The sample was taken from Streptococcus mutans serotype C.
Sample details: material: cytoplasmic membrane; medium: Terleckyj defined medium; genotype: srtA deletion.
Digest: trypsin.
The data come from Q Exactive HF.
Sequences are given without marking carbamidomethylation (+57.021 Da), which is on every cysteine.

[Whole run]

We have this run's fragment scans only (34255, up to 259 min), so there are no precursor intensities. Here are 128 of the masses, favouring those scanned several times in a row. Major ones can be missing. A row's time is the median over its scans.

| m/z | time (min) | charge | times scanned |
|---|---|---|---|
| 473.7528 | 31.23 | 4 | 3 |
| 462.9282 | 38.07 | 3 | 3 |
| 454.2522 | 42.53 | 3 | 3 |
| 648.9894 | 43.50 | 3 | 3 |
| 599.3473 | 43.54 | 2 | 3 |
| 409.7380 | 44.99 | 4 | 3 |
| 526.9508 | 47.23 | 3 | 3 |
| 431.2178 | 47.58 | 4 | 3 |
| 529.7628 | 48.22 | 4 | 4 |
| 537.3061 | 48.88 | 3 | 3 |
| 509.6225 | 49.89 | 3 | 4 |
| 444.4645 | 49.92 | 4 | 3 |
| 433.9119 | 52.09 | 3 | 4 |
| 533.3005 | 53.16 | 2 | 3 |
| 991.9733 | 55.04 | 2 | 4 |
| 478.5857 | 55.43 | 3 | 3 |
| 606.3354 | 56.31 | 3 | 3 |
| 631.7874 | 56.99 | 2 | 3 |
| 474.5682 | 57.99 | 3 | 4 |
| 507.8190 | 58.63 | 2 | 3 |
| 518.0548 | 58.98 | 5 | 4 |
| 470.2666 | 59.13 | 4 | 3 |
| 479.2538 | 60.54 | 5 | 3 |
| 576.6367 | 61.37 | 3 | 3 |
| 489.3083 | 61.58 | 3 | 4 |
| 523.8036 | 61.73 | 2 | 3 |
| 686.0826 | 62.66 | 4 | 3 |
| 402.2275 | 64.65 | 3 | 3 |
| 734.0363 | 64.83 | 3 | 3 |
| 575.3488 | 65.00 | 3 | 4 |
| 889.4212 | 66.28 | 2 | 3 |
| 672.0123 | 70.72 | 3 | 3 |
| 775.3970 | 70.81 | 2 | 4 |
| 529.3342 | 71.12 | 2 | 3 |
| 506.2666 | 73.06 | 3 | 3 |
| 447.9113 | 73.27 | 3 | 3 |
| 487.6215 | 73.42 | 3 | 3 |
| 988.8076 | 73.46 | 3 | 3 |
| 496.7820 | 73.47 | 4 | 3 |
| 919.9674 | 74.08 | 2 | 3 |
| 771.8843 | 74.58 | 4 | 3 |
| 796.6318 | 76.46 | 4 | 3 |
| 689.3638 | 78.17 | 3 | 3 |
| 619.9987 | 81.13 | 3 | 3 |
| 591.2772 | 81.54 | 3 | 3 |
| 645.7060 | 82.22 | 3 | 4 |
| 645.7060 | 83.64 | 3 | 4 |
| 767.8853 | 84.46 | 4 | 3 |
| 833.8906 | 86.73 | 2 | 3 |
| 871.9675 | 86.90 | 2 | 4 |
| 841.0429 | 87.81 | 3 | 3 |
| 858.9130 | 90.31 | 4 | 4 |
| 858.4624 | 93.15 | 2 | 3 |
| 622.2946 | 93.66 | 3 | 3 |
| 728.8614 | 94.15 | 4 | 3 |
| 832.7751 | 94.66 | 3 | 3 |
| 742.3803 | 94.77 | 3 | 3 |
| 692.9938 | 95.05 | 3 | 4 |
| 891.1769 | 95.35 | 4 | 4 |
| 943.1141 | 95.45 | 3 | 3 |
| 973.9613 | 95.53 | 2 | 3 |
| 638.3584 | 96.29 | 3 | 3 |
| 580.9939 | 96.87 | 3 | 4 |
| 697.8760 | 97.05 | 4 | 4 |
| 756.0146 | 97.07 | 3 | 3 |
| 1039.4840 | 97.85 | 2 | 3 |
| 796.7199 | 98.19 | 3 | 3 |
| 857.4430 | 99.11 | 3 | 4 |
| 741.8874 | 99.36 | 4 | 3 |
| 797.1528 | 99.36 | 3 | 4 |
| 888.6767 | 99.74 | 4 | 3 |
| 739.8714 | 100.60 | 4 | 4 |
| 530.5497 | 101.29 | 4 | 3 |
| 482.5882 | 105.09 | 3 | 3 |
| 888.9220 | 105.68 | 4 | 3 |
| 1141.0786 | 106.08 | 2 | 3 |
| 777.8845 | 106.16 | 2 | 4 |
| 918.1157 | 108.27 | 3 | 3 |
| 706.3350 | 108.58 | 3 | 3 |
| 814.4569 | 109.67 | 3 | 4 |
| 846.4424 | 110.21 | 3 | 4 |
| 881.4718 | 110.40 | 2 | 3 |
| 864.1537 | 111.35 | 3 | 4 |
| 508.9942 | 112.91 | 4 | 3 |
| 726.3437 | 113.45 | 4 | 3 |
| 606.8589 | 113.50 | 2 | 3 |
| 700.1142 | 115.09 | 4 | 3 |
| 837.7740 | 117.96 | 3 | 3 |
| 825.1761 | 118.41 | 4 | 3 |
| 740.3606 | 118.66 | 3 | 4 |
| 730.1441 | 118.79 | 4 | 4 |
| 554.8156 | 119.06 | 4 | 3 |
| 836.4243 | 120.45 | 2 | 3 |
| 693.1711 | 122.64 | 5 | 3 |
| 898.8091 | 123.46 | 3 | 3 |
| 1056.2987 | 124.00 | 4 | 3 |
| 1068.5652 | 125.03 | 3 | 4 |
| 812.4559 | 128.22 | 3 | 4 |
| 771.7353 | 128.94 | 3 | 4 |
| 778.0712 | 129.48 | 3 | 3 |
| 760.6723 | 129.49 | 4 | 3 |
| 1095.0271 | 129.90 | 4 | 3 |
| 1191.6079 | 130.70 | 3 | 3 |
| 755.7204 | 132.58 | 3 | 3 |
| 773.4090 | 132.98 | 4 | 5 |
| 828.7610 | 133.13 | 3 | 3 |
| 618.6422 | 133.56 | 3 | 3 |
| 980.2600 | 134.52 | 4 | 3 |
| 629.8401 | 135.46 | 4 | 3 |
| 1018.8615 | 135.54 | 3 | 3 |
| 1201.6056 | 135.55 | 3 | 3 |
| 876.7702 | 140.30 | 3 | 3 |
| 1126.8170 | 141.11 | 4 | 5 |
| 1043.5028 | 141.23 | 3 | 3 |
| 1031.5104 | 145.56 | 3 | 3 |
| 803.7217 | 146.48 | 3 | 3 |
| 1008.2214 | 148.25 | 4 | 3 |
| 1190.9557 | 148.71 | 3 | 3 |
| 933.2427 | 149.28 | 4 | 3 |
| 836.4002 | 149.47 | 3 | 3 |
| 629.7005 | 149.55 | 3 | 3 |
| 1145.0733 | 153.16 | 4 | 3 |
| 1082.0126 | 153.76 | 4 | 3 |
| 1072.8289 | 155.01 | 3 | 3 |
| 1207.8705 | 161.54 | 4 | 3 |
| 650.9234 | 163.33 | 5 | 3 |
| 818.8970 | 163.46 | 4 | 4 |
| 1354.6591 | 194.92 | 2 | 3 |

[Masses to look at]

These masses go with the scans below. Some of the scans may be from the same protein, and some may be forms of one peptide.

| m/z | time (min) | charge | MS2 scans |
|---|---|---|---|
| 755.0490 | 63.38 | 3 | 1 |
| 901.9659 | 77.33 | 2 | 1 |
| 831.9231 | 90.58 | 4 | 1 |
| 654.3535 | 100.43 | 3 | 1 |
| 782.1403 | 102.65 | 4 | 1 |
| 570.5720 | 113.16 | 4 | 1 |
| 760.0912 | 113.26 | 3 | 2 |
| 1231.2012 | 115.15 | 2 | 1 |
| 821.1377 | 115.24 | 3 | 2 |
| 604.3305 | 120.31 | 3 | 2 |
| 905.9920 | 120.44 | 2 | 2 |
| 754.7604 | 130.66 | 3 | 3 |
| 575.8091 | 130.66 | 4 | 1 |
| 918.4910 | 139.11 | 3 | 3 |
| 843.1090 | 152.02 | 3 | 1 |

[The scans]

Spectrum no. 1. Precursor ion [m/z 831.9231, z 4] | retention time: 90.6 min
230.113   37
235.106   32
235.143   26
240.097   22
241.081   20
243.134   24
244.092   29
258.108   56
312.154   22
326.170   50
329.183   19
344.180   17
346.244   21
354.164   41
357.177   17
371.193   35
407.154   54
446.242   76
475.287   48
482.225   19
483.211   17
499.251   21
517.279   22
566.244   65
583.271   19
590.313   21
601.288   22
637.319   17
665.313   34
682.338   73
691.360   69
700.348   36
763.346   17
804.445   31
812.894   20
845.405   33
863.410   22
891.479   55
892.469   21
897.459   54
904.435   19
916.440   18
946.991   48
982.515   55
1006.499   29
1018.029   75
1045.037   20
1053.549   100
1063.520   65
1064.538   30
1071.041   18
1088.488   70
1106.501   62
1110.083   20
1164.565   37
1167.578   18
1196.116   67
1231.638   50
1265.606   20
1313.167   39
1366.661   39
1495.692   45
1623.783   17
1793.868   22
Fragment annotation: 346.244 is y3 +KAK; 475.287 is y4 +E; 590.313 is y5 +D; 691.360 is y6 +T; 804.445 is y7 +L; 891.479 is y8 +S; 446.242 is y8^2; 1006.499 is y9 +D; 1063.520 is y10 +G; 1164.565 is y11 +T; 1265.606 is y12 +T; 1366.661 is y13 +T; 1495.692 is y14 +E; 499.251 is y14^3; 1623.783 is y15 +K; 897.459 is y17^2 +GL; 946.991 is y18^2 +V; 982.515 is y19^2 +A; 1018.029 is y20^2 +A; 1053.549 is y21^2 +A; 1110.083 is y22^2 +I; 1196.116 is y24^2 +GD; 1231.638 is y25^2 +A; 1313.167 is y26^2 +Y; 258.108 is b2 +QE; 371.193 is b3 +I; 601.288 is b5 +ET; 700.348 is b6 +V; 863.410 is b7 +Y; 1106.501 is b10 +AGD; 1045.037 is y21-NH3^2; 240.097 is b2-H2O; 241.081 is b2-NH3; 354.164 is b3-NH3; 482.225 is b4-H2O; 483.211 is b4-NH3; 583.271 is b5-H2O; 682.338 is b6-H2O; 845.405 is b7-H2O; 916.440 is b8-H2O; 1088.488 is b10-H2O; 230.113 is a2; 235.106 is internal YA; 243.134 is internal EI; 244.092 is internal AGD; 326.170 is internal IET-H2O; 329.183 is internal EKA; 344.180 is internal IET; 357.177 is internal AGDI; 407.154 is internal YAGD
Leading candidate: QEIETVYAGDIAAAVGLKETTTGDSLTDEKAK, 99%
From: Elongation factor G (fusA, Q8DVV4)

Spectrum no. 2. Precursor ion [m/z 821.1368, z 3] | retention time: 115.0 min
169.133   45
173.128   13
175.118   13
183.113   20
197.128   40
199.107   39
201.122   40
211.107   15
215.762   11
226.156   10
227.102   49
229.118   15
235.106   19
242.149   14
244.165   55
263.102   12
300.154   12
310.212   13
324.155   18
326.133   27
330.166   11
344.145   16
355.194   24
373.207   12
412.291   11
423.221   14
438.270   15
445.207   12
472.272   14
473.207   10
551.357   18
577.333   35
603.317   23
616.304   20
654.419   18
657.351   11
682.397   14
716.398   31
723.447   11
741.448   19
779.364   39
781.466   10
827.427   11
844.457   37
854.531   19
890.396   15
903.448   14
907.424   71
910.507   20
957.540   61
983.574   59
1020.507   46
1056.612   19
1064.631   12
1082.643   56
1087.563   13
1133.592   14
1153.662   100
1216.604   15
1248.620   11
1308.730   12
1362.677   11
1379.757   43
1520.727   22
Fragment annotation: 244.165 is y2 +PK; 373.207 is y3 +E; 472.272 is y4 +V; 603.317 is y5 +M; 716.398 is y6 +L; 844.457 is y7 +Q; 957.540 is y8 +I; 1056.612 is y9 +V; 1153.662 is y10 +P; 577.333 is y10^2; 1379.757 is y12 +PE; 412.291 is b4; 654.419 is b6 +LE; 741.448 is b7 +S; 854.531 is b8 +I; 983.574 is b9 +E; 1082.643 is b10 +V; 1308.730 is b12 +PE; 226.156 is y2-H2O; 355.194 is y3-H2O; 827.427 is y7-NH3; 183.113 is b2-NH3; 1064.631 is b10-H2O; 169.133 is internal VP-CO; 173.128 is internal SI-CO; 197.128 is internal VP; 199.107 is internal PE-CO; 201.122 is internal SI; 211.107 is internal EV-H2O; 227.102 is internal PE; 229.118 is internal EV; 242.149 is internal IQ; 310.212 is internal PVI; 324.155 is internal PEP; 330.166 is internal LES; 423.221 is internal VPEP; 438.270 is internal PVIQ; 551.357 is internal PVIQL; 682.397 is internal PVIQLM
Leading candidate: AKVILESIEVPEPVIQLMVEPK, 99%
From: Elongation factor G (fusA, Q8DVV4)

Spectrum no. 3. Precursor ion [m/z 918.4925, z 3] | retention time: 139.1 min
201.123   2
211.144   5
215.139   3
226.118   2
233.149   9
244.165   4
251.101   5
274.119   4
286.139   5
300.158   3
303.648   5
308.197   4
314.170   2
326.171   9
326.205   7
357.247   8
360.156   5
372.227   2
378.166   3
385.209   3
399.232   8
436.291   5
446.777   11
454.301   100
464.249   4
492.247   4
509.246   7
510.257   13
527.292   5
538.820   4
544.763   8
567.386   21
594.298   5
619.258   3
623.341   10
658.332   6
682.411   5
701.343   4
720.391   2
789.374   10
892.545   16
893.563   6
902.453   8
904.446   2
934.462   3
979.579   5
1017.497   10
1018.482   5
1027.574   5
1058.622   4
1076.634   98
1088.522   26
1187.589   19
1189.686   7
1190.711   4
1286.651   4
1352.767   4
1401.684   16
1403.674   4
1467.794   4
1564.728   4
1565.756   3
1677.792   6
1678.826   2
Fragment annotation: 357.247 is y3 +PIK; 454.301 is y4 +P; 567.386 is y5 +I; 682.411 is y6 +D; 892.545 is y8 +PL; 446.777 is y8^2; 979.579 is y9 +S; 1076.634 is y10 +P; 538.820 is y10^2; 1352.767 is y12 +YL; 1467.794 is y13 +D; 399.232 is b4; 527.292 is b5 +Q; 658.332 is b6 +M; 789.374 is b7 +M; 902.453 is b8 +L; 509.246 is b9^2 +D; 1088.522 is b10 +A; 544.763 is b10^2; 1187.589 is b11 +V; 594.298 is b11^2; 1286.651 is b12 +V; 1401.684 is b13 +D; 701.343 is b13^2; 1564.728 is b14 +Y; 436.291 is y4-H2O; 1058.622 is y10-H2O; 226.118 is b2-NH3; 211.144 is internal LP; 286.139 is internal DAV; 308.197 is internal IPP; 314.170 is internal VVD; 326.171 is internal PLD; 360.156 is internal MLD; 378.166 is internal VDY; 385.209 is internal DAVV; 510.257 is internal PSPLD; 623.341 is internal PSPLDI
Leading candidate: NKGVQMMLDAVVDYLPSPLDIPPIK, 99%
From: Elongation factor G (fusA, Q8DVV4)

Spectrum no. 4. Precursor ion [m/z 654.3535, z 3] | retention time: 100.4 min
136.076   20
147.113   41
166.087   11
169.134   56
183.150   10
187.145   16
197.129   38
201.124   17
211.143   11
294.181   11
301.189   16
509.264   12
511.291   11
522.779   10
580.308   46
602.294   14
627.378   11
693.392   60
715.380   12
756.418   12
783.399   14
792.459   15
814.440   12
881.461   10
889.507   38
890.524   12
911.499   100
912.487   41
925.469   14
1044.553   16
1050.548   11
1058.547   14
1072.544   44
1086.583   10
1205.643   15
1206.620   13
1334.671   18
Fragment annotation: none made
Leading candidate: no reliable match

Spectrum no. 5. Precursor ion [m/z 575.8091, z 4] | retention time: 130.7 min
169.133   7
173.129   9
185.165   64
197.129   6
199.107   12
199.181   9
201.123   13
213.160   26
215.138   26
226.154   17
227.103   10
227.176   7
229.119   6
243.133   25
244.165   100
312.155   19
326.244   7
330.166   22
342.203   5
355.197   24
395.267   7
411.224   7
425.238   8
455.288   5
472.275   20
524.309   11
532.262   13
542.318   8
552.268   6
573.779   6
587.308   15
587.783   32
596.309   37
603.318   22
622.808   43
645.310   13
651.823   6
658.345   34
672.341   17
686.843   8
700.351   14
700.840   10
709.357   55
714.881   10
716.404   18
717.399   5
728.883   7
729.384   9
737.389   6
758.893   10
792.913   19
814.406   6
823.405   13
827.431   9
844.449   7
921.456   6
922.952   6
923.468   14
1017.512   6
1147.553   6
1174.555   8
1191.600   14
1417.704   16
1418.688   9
Relative to scan 2, this peptide measures about 161.18 Da lighter. Recurring here: that scan's y2, y4, y5, y6 and y7. Shifted by that mass: scan 2's b12 to 1147.553 (b10 here).
Fragment annotation: 244.165 is y2 +PK; 472.275 is y4 +VE; 603.318 is y5 +M; 716.404 is y6 +L; 844.449 is y7 +Q; 1417.704 is y12; 709.357 is y12^2; 758.893 is y13^2 +V; 823.405 is y14^2 +E; 923.468 is y16^2 +SI; 213.160 is b2 +VI; 326.244 is b3 +L; 455.288 is b4 +E; 542.318 is b5 +S; 1147.553 is b10; 226.154 is y2-H2O; 355.197 is y3-H2O; 827.431 is y7-NH3; 651.823 is y11-H2O^2; 700.351 is y12-H2O^2; 700.840 is y12-NH3^2; 814.406 is y14-H2O^2; 524.309 is b5-H2O; 185.165 is a2; 169.133 is internal VP-CO; 173.129 is internal SI-CO; 197.129 is internal VP; 199.107 is internal EP-CO; 199.181 is internal IL-CO; 201.123 is internal SI; 215.138 is internal LE-CO; 227.103 is internal EP; 227.176 is internal IL; 229.119 is internal EV; 243.133 is internal LE; 312.155 is internal LES-H2O; 330.166 is internal LES; 342.203 is internal IEV
Leading candidate: VILESIEVPEPVIQLMVEPK and a calcium ion in place of two protons (+37.947 Da), position not fixed by the fragments, 90%
From: Elongation factor G (fusA, Q8DVV4)

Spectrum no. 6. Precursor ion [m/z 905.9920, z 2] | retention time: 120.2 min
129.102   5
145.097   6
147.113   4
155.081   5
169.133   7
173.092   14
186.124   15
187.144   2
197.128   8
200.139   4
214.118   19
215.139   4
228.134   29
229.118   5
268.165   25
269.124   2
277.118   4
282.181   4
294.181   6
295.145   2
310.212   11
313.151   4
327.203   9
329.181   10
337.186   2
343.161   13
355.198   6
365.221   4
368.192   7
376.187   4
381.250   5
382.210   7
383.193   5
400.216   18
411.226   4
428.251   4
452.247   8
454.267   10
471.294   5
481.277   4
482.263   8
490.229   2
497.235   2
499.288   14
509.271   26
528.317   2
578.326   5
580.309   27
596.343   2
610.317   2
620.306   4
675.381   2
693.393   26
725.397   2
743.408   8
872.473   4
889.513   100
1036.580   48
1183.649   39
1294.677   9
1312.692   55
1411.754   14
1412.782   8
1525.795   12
Fragment annotation: 147.113 is y1 +K; 294.181 is y2 +F; 365.221 is y3 +A; 452.247 is y4 +S; 509.271 is y5 +G; 580.309 is y6 +A; 693.393 is y7 +L; 889.513 is y9 +PV; 1036.580 is y10 +F; 1183.649 is y11 +F; 1312.692 is y12 +E; 1411.754 is y13 +V; 1525.795 is y14 +N; 173.092 is b2 +AT; 400.216 is b4 +IN; 499.288 is b5 +V; 129.102 is y1-H2O; 675.381 is y7-H2O; 1294.677 is y12-H2O; 155.081 is b2-H2O; 268.165 is b3-H2O; 382.210 is b4-H2O; 383.193 is b4-NH3; 481.277 is b5-H2O; 482.263 is b5-NH3; 610.317 is b6-H2O; 145.097 is a2; 471.294 is a5; 169.133 is internal PV-CO; 186.124 is internal NV-CO; 187.144 is internal TI-CO; 197.128 is internal PV; 200.139 is internal IN-CO; 214.118 is internal NV; 215.139 is internal TI; 228.134 is internal IN; 229.118 is internal VE; 277.118 is internal EF; 295.145 is internal FF; 310.212 is internal PVL; 327.203 is internal INV; 329.181 is internal TIN; 343.161 is internal NVE; 376.187 is internal VEF; 381.250 is internal PVLA; 428.251 is internal TINV; 490.229 is internal NVEF
Leading candidate: ATINVEFFPVLAGSAFK, 99%
From: Elongation factor G (fusA, Q8DVV4)

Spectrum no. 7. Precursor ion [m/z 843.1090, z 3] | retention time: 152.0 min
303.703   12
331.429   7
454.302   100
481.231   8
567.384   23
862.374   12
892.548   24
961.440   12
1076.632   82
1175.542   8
Fragment annotation: 454.302 is y4; 567.384 is y5 +I; 892.548 is y8 +PLD; 1076.632 is y10 +PS; 862.374 is b8; 961.440 is b9 +V; 1175.542 is b11 +VD
Leading candidate: GVQM[+15.9949]MLDAVVDYLPSPLDIPPIK, 45% or GVQMM[+15.9949]LDAVVDYLPSPLDIPPIK, 45%
From: Elongation factor G (fusA, Q8DVV4)

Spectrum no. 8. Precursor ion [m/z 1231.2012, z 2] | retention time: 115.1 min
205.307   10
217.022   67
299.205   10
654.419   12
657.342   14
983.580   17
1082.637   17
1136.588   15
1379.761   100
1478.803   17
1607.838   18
Same neutral mass as scan 2, at another charge and at about the same time. The peaks in common include that scan's b6, b9, b10 and y12.
Fragment annotation: 1379.761 is y12; 1478.803 is y13 +V; 299.205 is b3 +AKV; 654.419 is b6 +ILE; 983.580 is b9 +SIE; 1082.637 is b10 +V
Leading candidate: AKVILESIEVPEPVIQLMVEPK, 60%
From: Elongation factor G (fusA, Q8DVV4), if the peptide is right

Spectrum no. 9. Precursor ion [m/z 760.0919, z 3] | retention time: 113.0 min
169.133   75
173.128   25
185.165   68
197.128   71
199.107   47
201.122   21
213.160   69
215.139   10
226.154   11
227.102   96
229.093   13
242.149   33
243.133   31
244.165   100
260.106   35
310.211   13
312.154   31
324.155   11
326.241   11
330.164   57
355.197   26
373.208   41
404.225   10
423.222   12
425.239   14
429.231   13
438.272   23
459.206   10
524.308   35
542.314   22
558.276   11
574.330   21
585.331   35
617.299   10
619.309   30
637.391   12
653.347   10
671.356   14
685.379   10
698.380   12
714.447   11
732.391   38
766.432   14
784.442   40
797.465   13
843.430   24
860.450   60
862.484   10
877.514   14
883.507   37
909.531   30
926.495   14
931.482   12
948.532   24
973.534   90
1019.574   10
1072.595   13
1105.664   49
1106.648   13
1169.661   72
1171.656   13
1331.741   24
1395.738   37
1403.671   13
Relative to scan 5, the neutral mass is about 21.95 Da lighter. The peaks in common include that scan's b2, b3, b5 and y2. Moved by the same mass, divided by the ion's charge: that scan's y12 to 1395.738, y12^2 to 698.380.
Fragment annotation: 244.165 is y2 +PK; 373.208 is y3 +E; 619.309 is y5 +M[+15.9949]V; 732.391 is y6 +L; 860.450 is y7 +Q; 973.534 is y8 +I; 1072.595 is y9 +V; 1169.661 is y10 +P; 585.331 is y10^2; 1395.738 is y12 +PE; 698.380 is y12^2; 213.160 is b2 +VI; 326.241 is b3 +L; 542.314 is b5 +ES; 784.442 is b7 +IE; 883.507 is b8 +V; 226.154 is y2-H2O; 355.197 is y3-H2O; 843.430 is y7-NH3; 909.531 is y8-CH4SO; 1105.664 is y10-CH4SO; 524.308 is b5-H2O; 637.391 is b6-H2O; 766.432 is b7-H2O; 185.165 is a2; 169.133 is internal VP-CO; 173.128 is internal SI-CO; 197.128 is internal VP; 199.107 is internal PE-CO; 201.122 is internal SI; 215.139 is internal LE-CO; 227.102 is internal PE; 242.149 is internal IQ; 243.133 is internal LE; 310.211 is internal PVI; 312.154 is internal LES-H2O; 324.155 is internal PEP; 330.164 is internal LES; 423.222 is internal VPEP; 429.231 is internal SIEV; 438.272 is internal PVIQ; 459.206 is internal ESIE
Leading candidate: VILESIEVPEPVIQLM[+15.9949]VEPK, 99%
From: Elongation factor G (fusA, Q8DVV4)

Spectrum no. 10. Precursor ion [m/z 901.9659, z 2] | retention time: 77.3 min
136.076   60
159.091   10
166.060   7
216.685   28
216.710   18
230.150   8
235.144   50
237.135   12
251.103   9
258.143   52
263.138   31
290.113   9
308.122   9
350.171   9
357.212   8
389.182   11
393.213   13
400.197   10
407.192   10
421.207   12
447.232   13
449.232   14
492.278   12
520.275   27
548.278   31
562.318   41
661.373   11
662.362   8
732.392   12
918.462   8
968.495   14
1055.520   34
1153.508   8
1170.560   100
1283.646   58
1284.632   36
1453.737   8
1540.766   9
Fragment annotation: 449.232 is y4; 562.318 is y5 +L; 968.495 is y9; 1170.560 is y11 +N[+0.9840]S; 1283.646 is y12 +L; 1453.737 is y14 +GI; 1540.766 is y15 +S; 263.138 is b2 +VY; 350.171 is b3 +S; 407.192 is b4 +G; 520.275 is b5 +I; 389.182 is b4-H2O; 235.144 is a2; 492.278 is a5; 251.103 is internal YS; 258.143 is internal SGI; 290.113 is internal YSG-H2O; 308.122 is internal YSG; 421.207 is internal YSGI; 136.076 is imm. Y
Leading candidate: VYSGILN[+0.9840]SGSYVLNTSK, 99%
From: Elongation factor G (fusA, Q8DVV4)

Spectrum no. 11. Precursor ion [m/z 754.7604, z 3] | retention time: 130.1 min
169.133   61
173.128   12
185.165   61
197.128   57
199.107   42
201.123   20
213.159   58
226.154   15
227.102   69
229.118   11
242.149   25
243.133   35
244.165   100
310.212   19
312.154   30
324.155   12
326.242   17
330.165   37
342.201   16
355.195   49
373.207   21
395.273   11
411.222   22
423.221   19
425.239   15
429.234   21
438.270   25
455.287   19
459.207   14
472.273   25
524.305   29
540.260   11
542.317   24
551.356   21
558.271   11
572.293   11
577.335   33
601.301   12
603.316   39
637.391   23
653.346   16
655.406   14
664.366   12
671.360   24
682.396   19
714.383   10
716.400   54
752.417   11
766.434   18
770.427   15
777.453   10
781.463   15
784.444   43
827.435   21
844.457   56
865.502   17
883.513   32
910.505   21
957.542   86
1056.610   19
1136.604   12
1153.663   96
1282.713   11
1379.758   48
Relative to scan 9, the neutral mass is about 15.99 Da lighter. Recurring here: that scan's b2, b3, b5, b7, b8, y2 and y3. Shifted by that mass: scan 9's y5 to 603.316, y6 to 716.400, y7 to 844.457, y8 to 957.542, y9 to 1056.610.
Fragment annotation: 244.165 is y2 +PK; 373.207 is y3 +E; 472.273 is y4 +V; 603.316 is y5 +M; 716.400 is y6 +L; 844.457 is y7 +Q; 957.542 is y8 +I; 1056.610 is y9 +V; 1153.663 is y10 +P; 577.335 is y10^2; 1282.713 is y11 +E; 1379.758 is y12 +P; 213.159 is b2 +VI; 326.242 is b3 +L; 455.287 is b4 +E; 542.317 is b5 +S; 655.406 is b6 +I; 784.444 is b7 +E; 883.513 is b8 +V; 226.154 is y2-H2O; 355.195 is y3-H2O; 827.435 is y7-NH3; 524.305 is b5-H2O; 637.391 is b6-H2O; 766.434 is b7-H2O; 865.502 is b8-H2O; 185.165 is a2; 169.133 is internal VP-CO; 173.128 is internal SI-CO; 197.128 is internal VP; 199.107 is internal PE-CO; 201.123 is internal SI; 227.102 is internal PE; 229.118 is internal EV; 242.149 is internal IQ; 243.133 is internal LE; 310.212 is internal PVI; 312.154 is internal LES-H2O; 324.155 is internal PEP; 330.165 is internal LES; 342.201 is internal IEV; 423.221 is internal VPEP; 429.234 is internal SIEV; 438.270 is internal PVIQ; 459.207 is internal ESIE; 551.356 is internal PVIQL; 664.366 is internal PEPVIQ; 682.396 is internal PVIQLM
Leading candidate: VILESIEVPEPVIQLMVEPK, 99%
From: Elongation factor G (fusA, Q8DVV4)

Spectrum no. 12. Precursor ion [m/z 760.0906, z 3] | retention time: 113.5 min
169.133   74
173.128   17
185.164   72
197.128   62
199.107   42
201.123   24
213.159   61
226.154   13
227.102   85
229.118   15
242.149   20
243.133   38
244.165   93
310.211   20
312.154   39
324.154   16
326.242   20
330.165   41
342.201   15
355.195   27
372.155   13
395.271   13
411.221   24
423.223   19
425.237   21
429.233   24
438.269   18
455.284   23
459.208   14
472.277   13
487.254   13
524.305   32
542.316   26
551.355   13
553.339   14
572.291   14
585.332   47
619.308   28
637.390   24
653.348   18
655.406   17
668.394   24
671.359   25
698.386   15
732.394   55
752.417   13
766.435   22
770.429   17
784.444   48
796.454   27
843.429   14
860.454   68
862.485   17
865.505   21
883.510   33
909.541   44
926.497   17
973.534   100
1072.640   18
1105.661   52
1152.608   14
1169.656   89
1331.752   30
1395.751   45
The same precursor as scan 9. Shared peaks include scan 9's y2, y5, y6, y7, y8, y10, y10^2 and y12.
Fragment annotation: 244.165 is y2 +PK; 472.277 is y4 +VE; 619.308 is y5 +M[+15.9949]; 732.394 is y6 +L; 860.454 is y7 +Q; 973.534 is y8 +I; 1169.656 is y10 +PV; 585.332 is y10^2; 1395.751 is y12 +PE; 213.159 is b2 +VI; 326.242 is b3 +L; 455.284 is b4 +E; 542.316 is b5 +S; 655.406 is b6 +I; 784.444 is b7 +E; 883.510 is b8 +V; 226.154 is y2-H2O; 355.195 is y3-H2O; 668.394 is y6-CH4SO; 796.454 is y7-CH4SO; 843.429 is y7-NH3; 909.541 is y8-CH4SO; 1105.661 is y10-CH4SO; 1331.752 is y12-CH4SO; 524.305 is b5-H2O; 637.390 is b6-H2O; 766.435 is b7-H2O; 865.505 is b8-H2O; 185.164 is a2; 169.133 is internal VP-CO; 173.128 is internal SI-CO; 197.128 is internal VP; 199.107 is internal PE-CO; 201.123 is internal SI; 227.102 is internal PE; 229.118 is internal EV; 242.149 is internal IQ; 243.133 is internal LE; 310.211 is internal PVI; 312.154 is internal LES-H2O; 324.154 is internal PEP; 330.165 is internal LES; 342.201 is internal IEV; 423.223 is internal VPEP; 429.233 is internal SIEV; 438.269 is internal PVIQ; 459.208 is internal ESIE; 551.355 is internal PVIQL; 698.386 is internal PVIQLM[+15.9949]
Leading candidate: VILESIEVPEPVIQLM[+15.9949]VEPK, 99%
From: Elongation factor G (fusA, Q8DVV4)

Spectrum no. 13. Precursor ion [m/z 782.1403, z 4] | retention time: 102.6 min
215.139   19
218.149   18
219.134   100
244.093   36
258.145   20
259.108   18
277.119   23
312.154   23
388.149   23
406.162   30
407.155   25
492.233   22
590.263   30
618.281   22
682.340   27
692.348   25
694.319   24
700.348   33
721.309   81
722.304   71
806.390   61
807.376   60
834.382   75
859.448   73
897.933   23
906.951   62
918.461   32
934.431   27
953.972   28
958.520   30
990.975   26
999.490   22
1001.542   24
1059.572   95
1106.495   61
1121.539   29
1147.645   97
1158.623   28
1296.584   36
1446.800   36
Compared with scan 1, the neutral mass is about 199.13 Da lighter. Shared peaks include scan 1's b6 and b10. Moved by the same mass, divided by the ion's charge: scan 1's y6 to 492.233 (y4 here), y8 to 692.348 (y6 here), y9 to 807.376 (y7 here), y14 to 1296.584 (y12 here), y20^2 to 918.461 (y18^2 here).
Fragment annotation: 492.233 is y4; 692.348 is y6 +SL; 807.376 is y7 +D; 1296.584 is y12; 918.461 is y18^2; 953.972 is y19^2 +A; 700.348 is b6; 1106.495 is b10; 258.145 is y2-H2O; 682.340 is b6-H2O; 244.093 is internal AGD; 407.155 is internal YAGD
Leading candidate: QEIETVYAGDIAAAVGLKETTTGDSLTDEK, 90%
From: Elongation factor G (fusA, Q8DVV4)

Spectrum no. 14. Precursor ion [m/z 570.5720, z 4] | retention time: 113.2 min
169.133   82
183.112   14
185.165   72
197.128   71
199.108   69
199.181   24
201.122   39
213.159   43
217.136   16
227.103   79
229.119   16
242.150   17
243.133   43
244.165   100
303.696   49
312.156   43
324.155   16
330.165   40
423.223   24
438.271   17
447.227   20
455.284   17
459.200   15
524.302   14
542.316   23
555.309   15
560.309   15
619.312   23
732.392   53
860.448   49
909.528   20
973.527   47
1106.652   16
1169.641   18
Fragment annotation: 244.165 is y2 +PK; 619.312 is y5 +M[+15.9949]VE; 732.392 is y6 +L; 860.448 is y7 +Q; 973.527 is y8 +I; 1169.641 is y10 +PV; 213.159 is b2 +VI; 455.284 is b4 +LE; 542.316 is b5 +S; 555.309 is y5-CH4SO; 524.302 is b5-H2O; 185.165 is a2; 312.156 is internal LES-H2O; 324.155 is internal PEP; 330.165 is internal LES; 423.223 is internal VPEP; 438.271 is internal PVIQ
Leading candidate: VILESIEVPEPVIQLM[+15.9949]VEPK at M+1, 90%
From: Elongation factor G (fusA, Q8DVV4)

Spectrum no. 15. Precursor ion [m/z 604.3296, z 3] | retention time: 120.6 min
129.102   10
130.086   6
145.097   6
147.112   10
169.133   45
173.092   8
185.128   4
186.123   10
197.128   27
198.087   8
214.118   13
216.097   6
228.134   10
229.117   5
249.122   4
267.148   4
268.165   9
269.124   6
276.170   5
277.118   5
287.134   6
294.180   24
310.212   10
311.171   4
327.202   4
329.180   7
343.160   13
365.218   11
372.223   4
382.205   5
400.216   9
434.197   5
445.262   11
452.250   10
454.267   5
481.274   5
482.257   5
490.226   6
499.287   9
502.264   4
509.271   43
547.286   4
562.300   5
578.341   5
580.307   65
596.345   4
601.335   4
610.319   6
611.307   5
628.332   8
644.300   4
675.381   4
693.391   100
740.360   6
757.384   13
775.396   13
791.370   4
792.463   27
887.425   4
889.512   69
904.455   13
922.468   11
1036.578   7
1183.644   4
Same neutral mass as scan 6, in a different charge state and at about the same time. Shared peaks include scan 6's y3, y4, y5, y6, y7, y9, y10 and y11.
Fragment annotation: 147.112 is y1 +K; 294.180 is y2 +F; 365.218 is y3 +A; 452.250 is y4 +S; 509.271 is y5 +G; 580.307 is y6 +A; 693.391 is y7 +L; 792.463 is y8 +V; 889.512 is y9 +P; 445.262 is y9^2; 1036.578 is y10 +F; 1183.644 is y11 +F; 173.092 is b2 +AT; 400.216 is b4 +IN; 499.287 is b5 +V; 628.332 is b6 +E; 775.396 is b7 +F; 922.468 is b8 +F; 129.102 is y1-H2O; 130.086 is y1-NH3; 276.170 is y2-H2O; 562.300 is y6-H2O; 675.381 is y7-H2O; 268.165 is b3-H2O; 382.205 is b4-H2O; 481.274 is b5-H2O; 482.257 is b5-NH3; 610.319 is b6-H2O; 611.307 is b6-NH3; 757.384 is b7-H2O; 904.455 is b8-H2O; 145.097 is a2; 372.223 is a4; 169.133 is internal PV-CO; 185.128 is internal LA; 186.123 is internal NV-CO; 197.128 is internal PV; 198.087 is internal AGS-H2O; 214.118 is internal NV; 216.097 is internal AGS; 228.134 is internal IN; 229.117 is internal VE; 249.122 is internal EF-CO; 277.118 is internal EF; 287.134 is internal AGSA; 310.212 is internal PVL; 311.171 is internal TIN-H2O; 327.202 is internal INV; 329.180 is internal TIN; 343.160 is internal NVE; 490.226 is internal NVEF
Leading candidate: ATINVEFFPVLAGSAFK, 99%
From: Elongation factor G (fusA, Q8DVV4)

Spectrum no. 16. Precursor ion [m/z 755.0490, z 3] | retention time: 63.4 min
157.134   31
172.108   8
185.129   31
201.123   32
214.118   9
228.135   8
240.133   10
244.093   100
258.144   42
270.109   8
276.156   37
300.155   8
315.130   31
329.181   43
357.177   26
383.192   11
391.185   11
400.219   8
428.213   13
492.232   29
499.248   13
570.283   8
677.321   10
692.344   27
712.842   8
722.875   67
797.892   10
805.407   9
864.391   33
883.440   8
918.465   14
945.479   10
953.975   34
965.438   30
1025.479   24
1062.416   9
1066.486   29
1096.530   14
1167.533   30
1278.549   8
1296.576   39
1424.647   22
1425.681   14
Relative to scan 13, this peptide measures about 862.41 Da lighter. Recurring here: scan 13's y4, y6, y12, y18^2 and y19^2. Moved by the same mass: that scan's b10 to 244.093 (b3 here).
Fragment annotation: 276.156 is y2 +EK; 391.185 is y3 +D; 492.232 is y4 +T; 692.344 is y6 +SL; 864.391 is y8 +GD; 965.438 is y9 +T; 1066.486 is y10 +T; 1167.533 is y11 +T; 1296.576 is y12 +E; 712.842 is y13^2 +K; 797.892 is y15^2 +GL; 918.465 is y18^2 +AAV; 953.975 is y19^2 +A; 1096.530 is y22^2 +GDI; 244.093 is b3 +AGD; 357.177 is b4 +I; 428.213 is b5 +A; 499.248 is b6 +A; 570.283 is b7 +A; 258.144 is y2-H2O; 1278.549 is y12-H2O; 945.479 is y19-NH3^2; 329.181 is a4; 400.219 is a5; 157.134 is internal IA-CO; 185.129 is internal IA; 201.123 is internal SL; 214.118 is internal AAA; 228.135 is internal AVG; 300.155 is internal DIA
Leading candidate: AGDIAAAVGLKETTTGDSLTDEK, 99%
From: Elongation factor G (fusA, Q8DVV4)

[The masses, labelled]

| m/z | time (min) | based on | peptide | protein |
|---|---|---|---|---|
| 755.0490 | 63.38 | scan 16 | AGDIAAAVGLKETTTGDSLTDEK | fusA |
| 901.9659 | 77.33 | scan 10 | VYSGILN[+0.9840]SGSYVLNTSK | fusA |
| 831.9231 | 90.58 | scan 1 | QEIETVYAGDIAAAVGLKETTTGDSLTDEKAK | fusA |
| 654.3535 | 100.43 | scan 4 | unknown | - |
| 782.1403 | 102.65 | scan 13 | QEIETVYAGDIAAAVGLKETTTGDSLTDEK | fusA |
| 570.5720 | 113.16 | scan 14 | VILESIEVPEPVIQLM[+15.9949]VEPK at M+1 | fusA |
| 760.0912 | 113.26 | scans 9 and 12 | VILESIEVPEPVIQLM[+15.9949]VEPK | fusA |
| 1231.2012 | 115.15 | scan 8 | AKVILESIEVPEPVIQLMVEPK (uncertain) | fusA, if the peptide is right |
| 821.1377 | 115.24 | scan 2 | AKVILESIEVPEPVIQLMVEPK | fusA |
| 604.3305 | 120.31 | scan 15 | ATINVEFFPVLAGSAFK | fusA |
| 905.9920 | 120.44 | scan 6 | ATINVEFFPVLAGSAFK | fusA |
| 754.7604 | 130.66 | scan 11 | VILESIEVPEPVIQLMVEPK | fusA |
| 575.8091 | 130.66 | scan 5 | VILESIEVPEPVIQLMVEPK with a calcium ion in place of two protons (+37.947 Da) (unlocalised) | fusA |
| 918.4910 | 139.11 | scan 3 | NKGVQMMLDAVVDYLPSPLDIPPIK | fusA |
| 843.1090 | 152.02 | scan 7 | GVQM[+15.9949]MLDAVVDYLPSPLDIPPIK (site uncertain) | fusA |

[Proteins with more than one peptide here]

- Scans 1, 2, 3, 5, 6, 7, 9, 10, 11, 12, 13, 14, 15 and 16: 9 peptides of Elongation factor G (fusA, Q8DVV4). These scans cover residues 247-288, 329-345 and 363-414 of its 693 residues. Scan 8 may belong here too.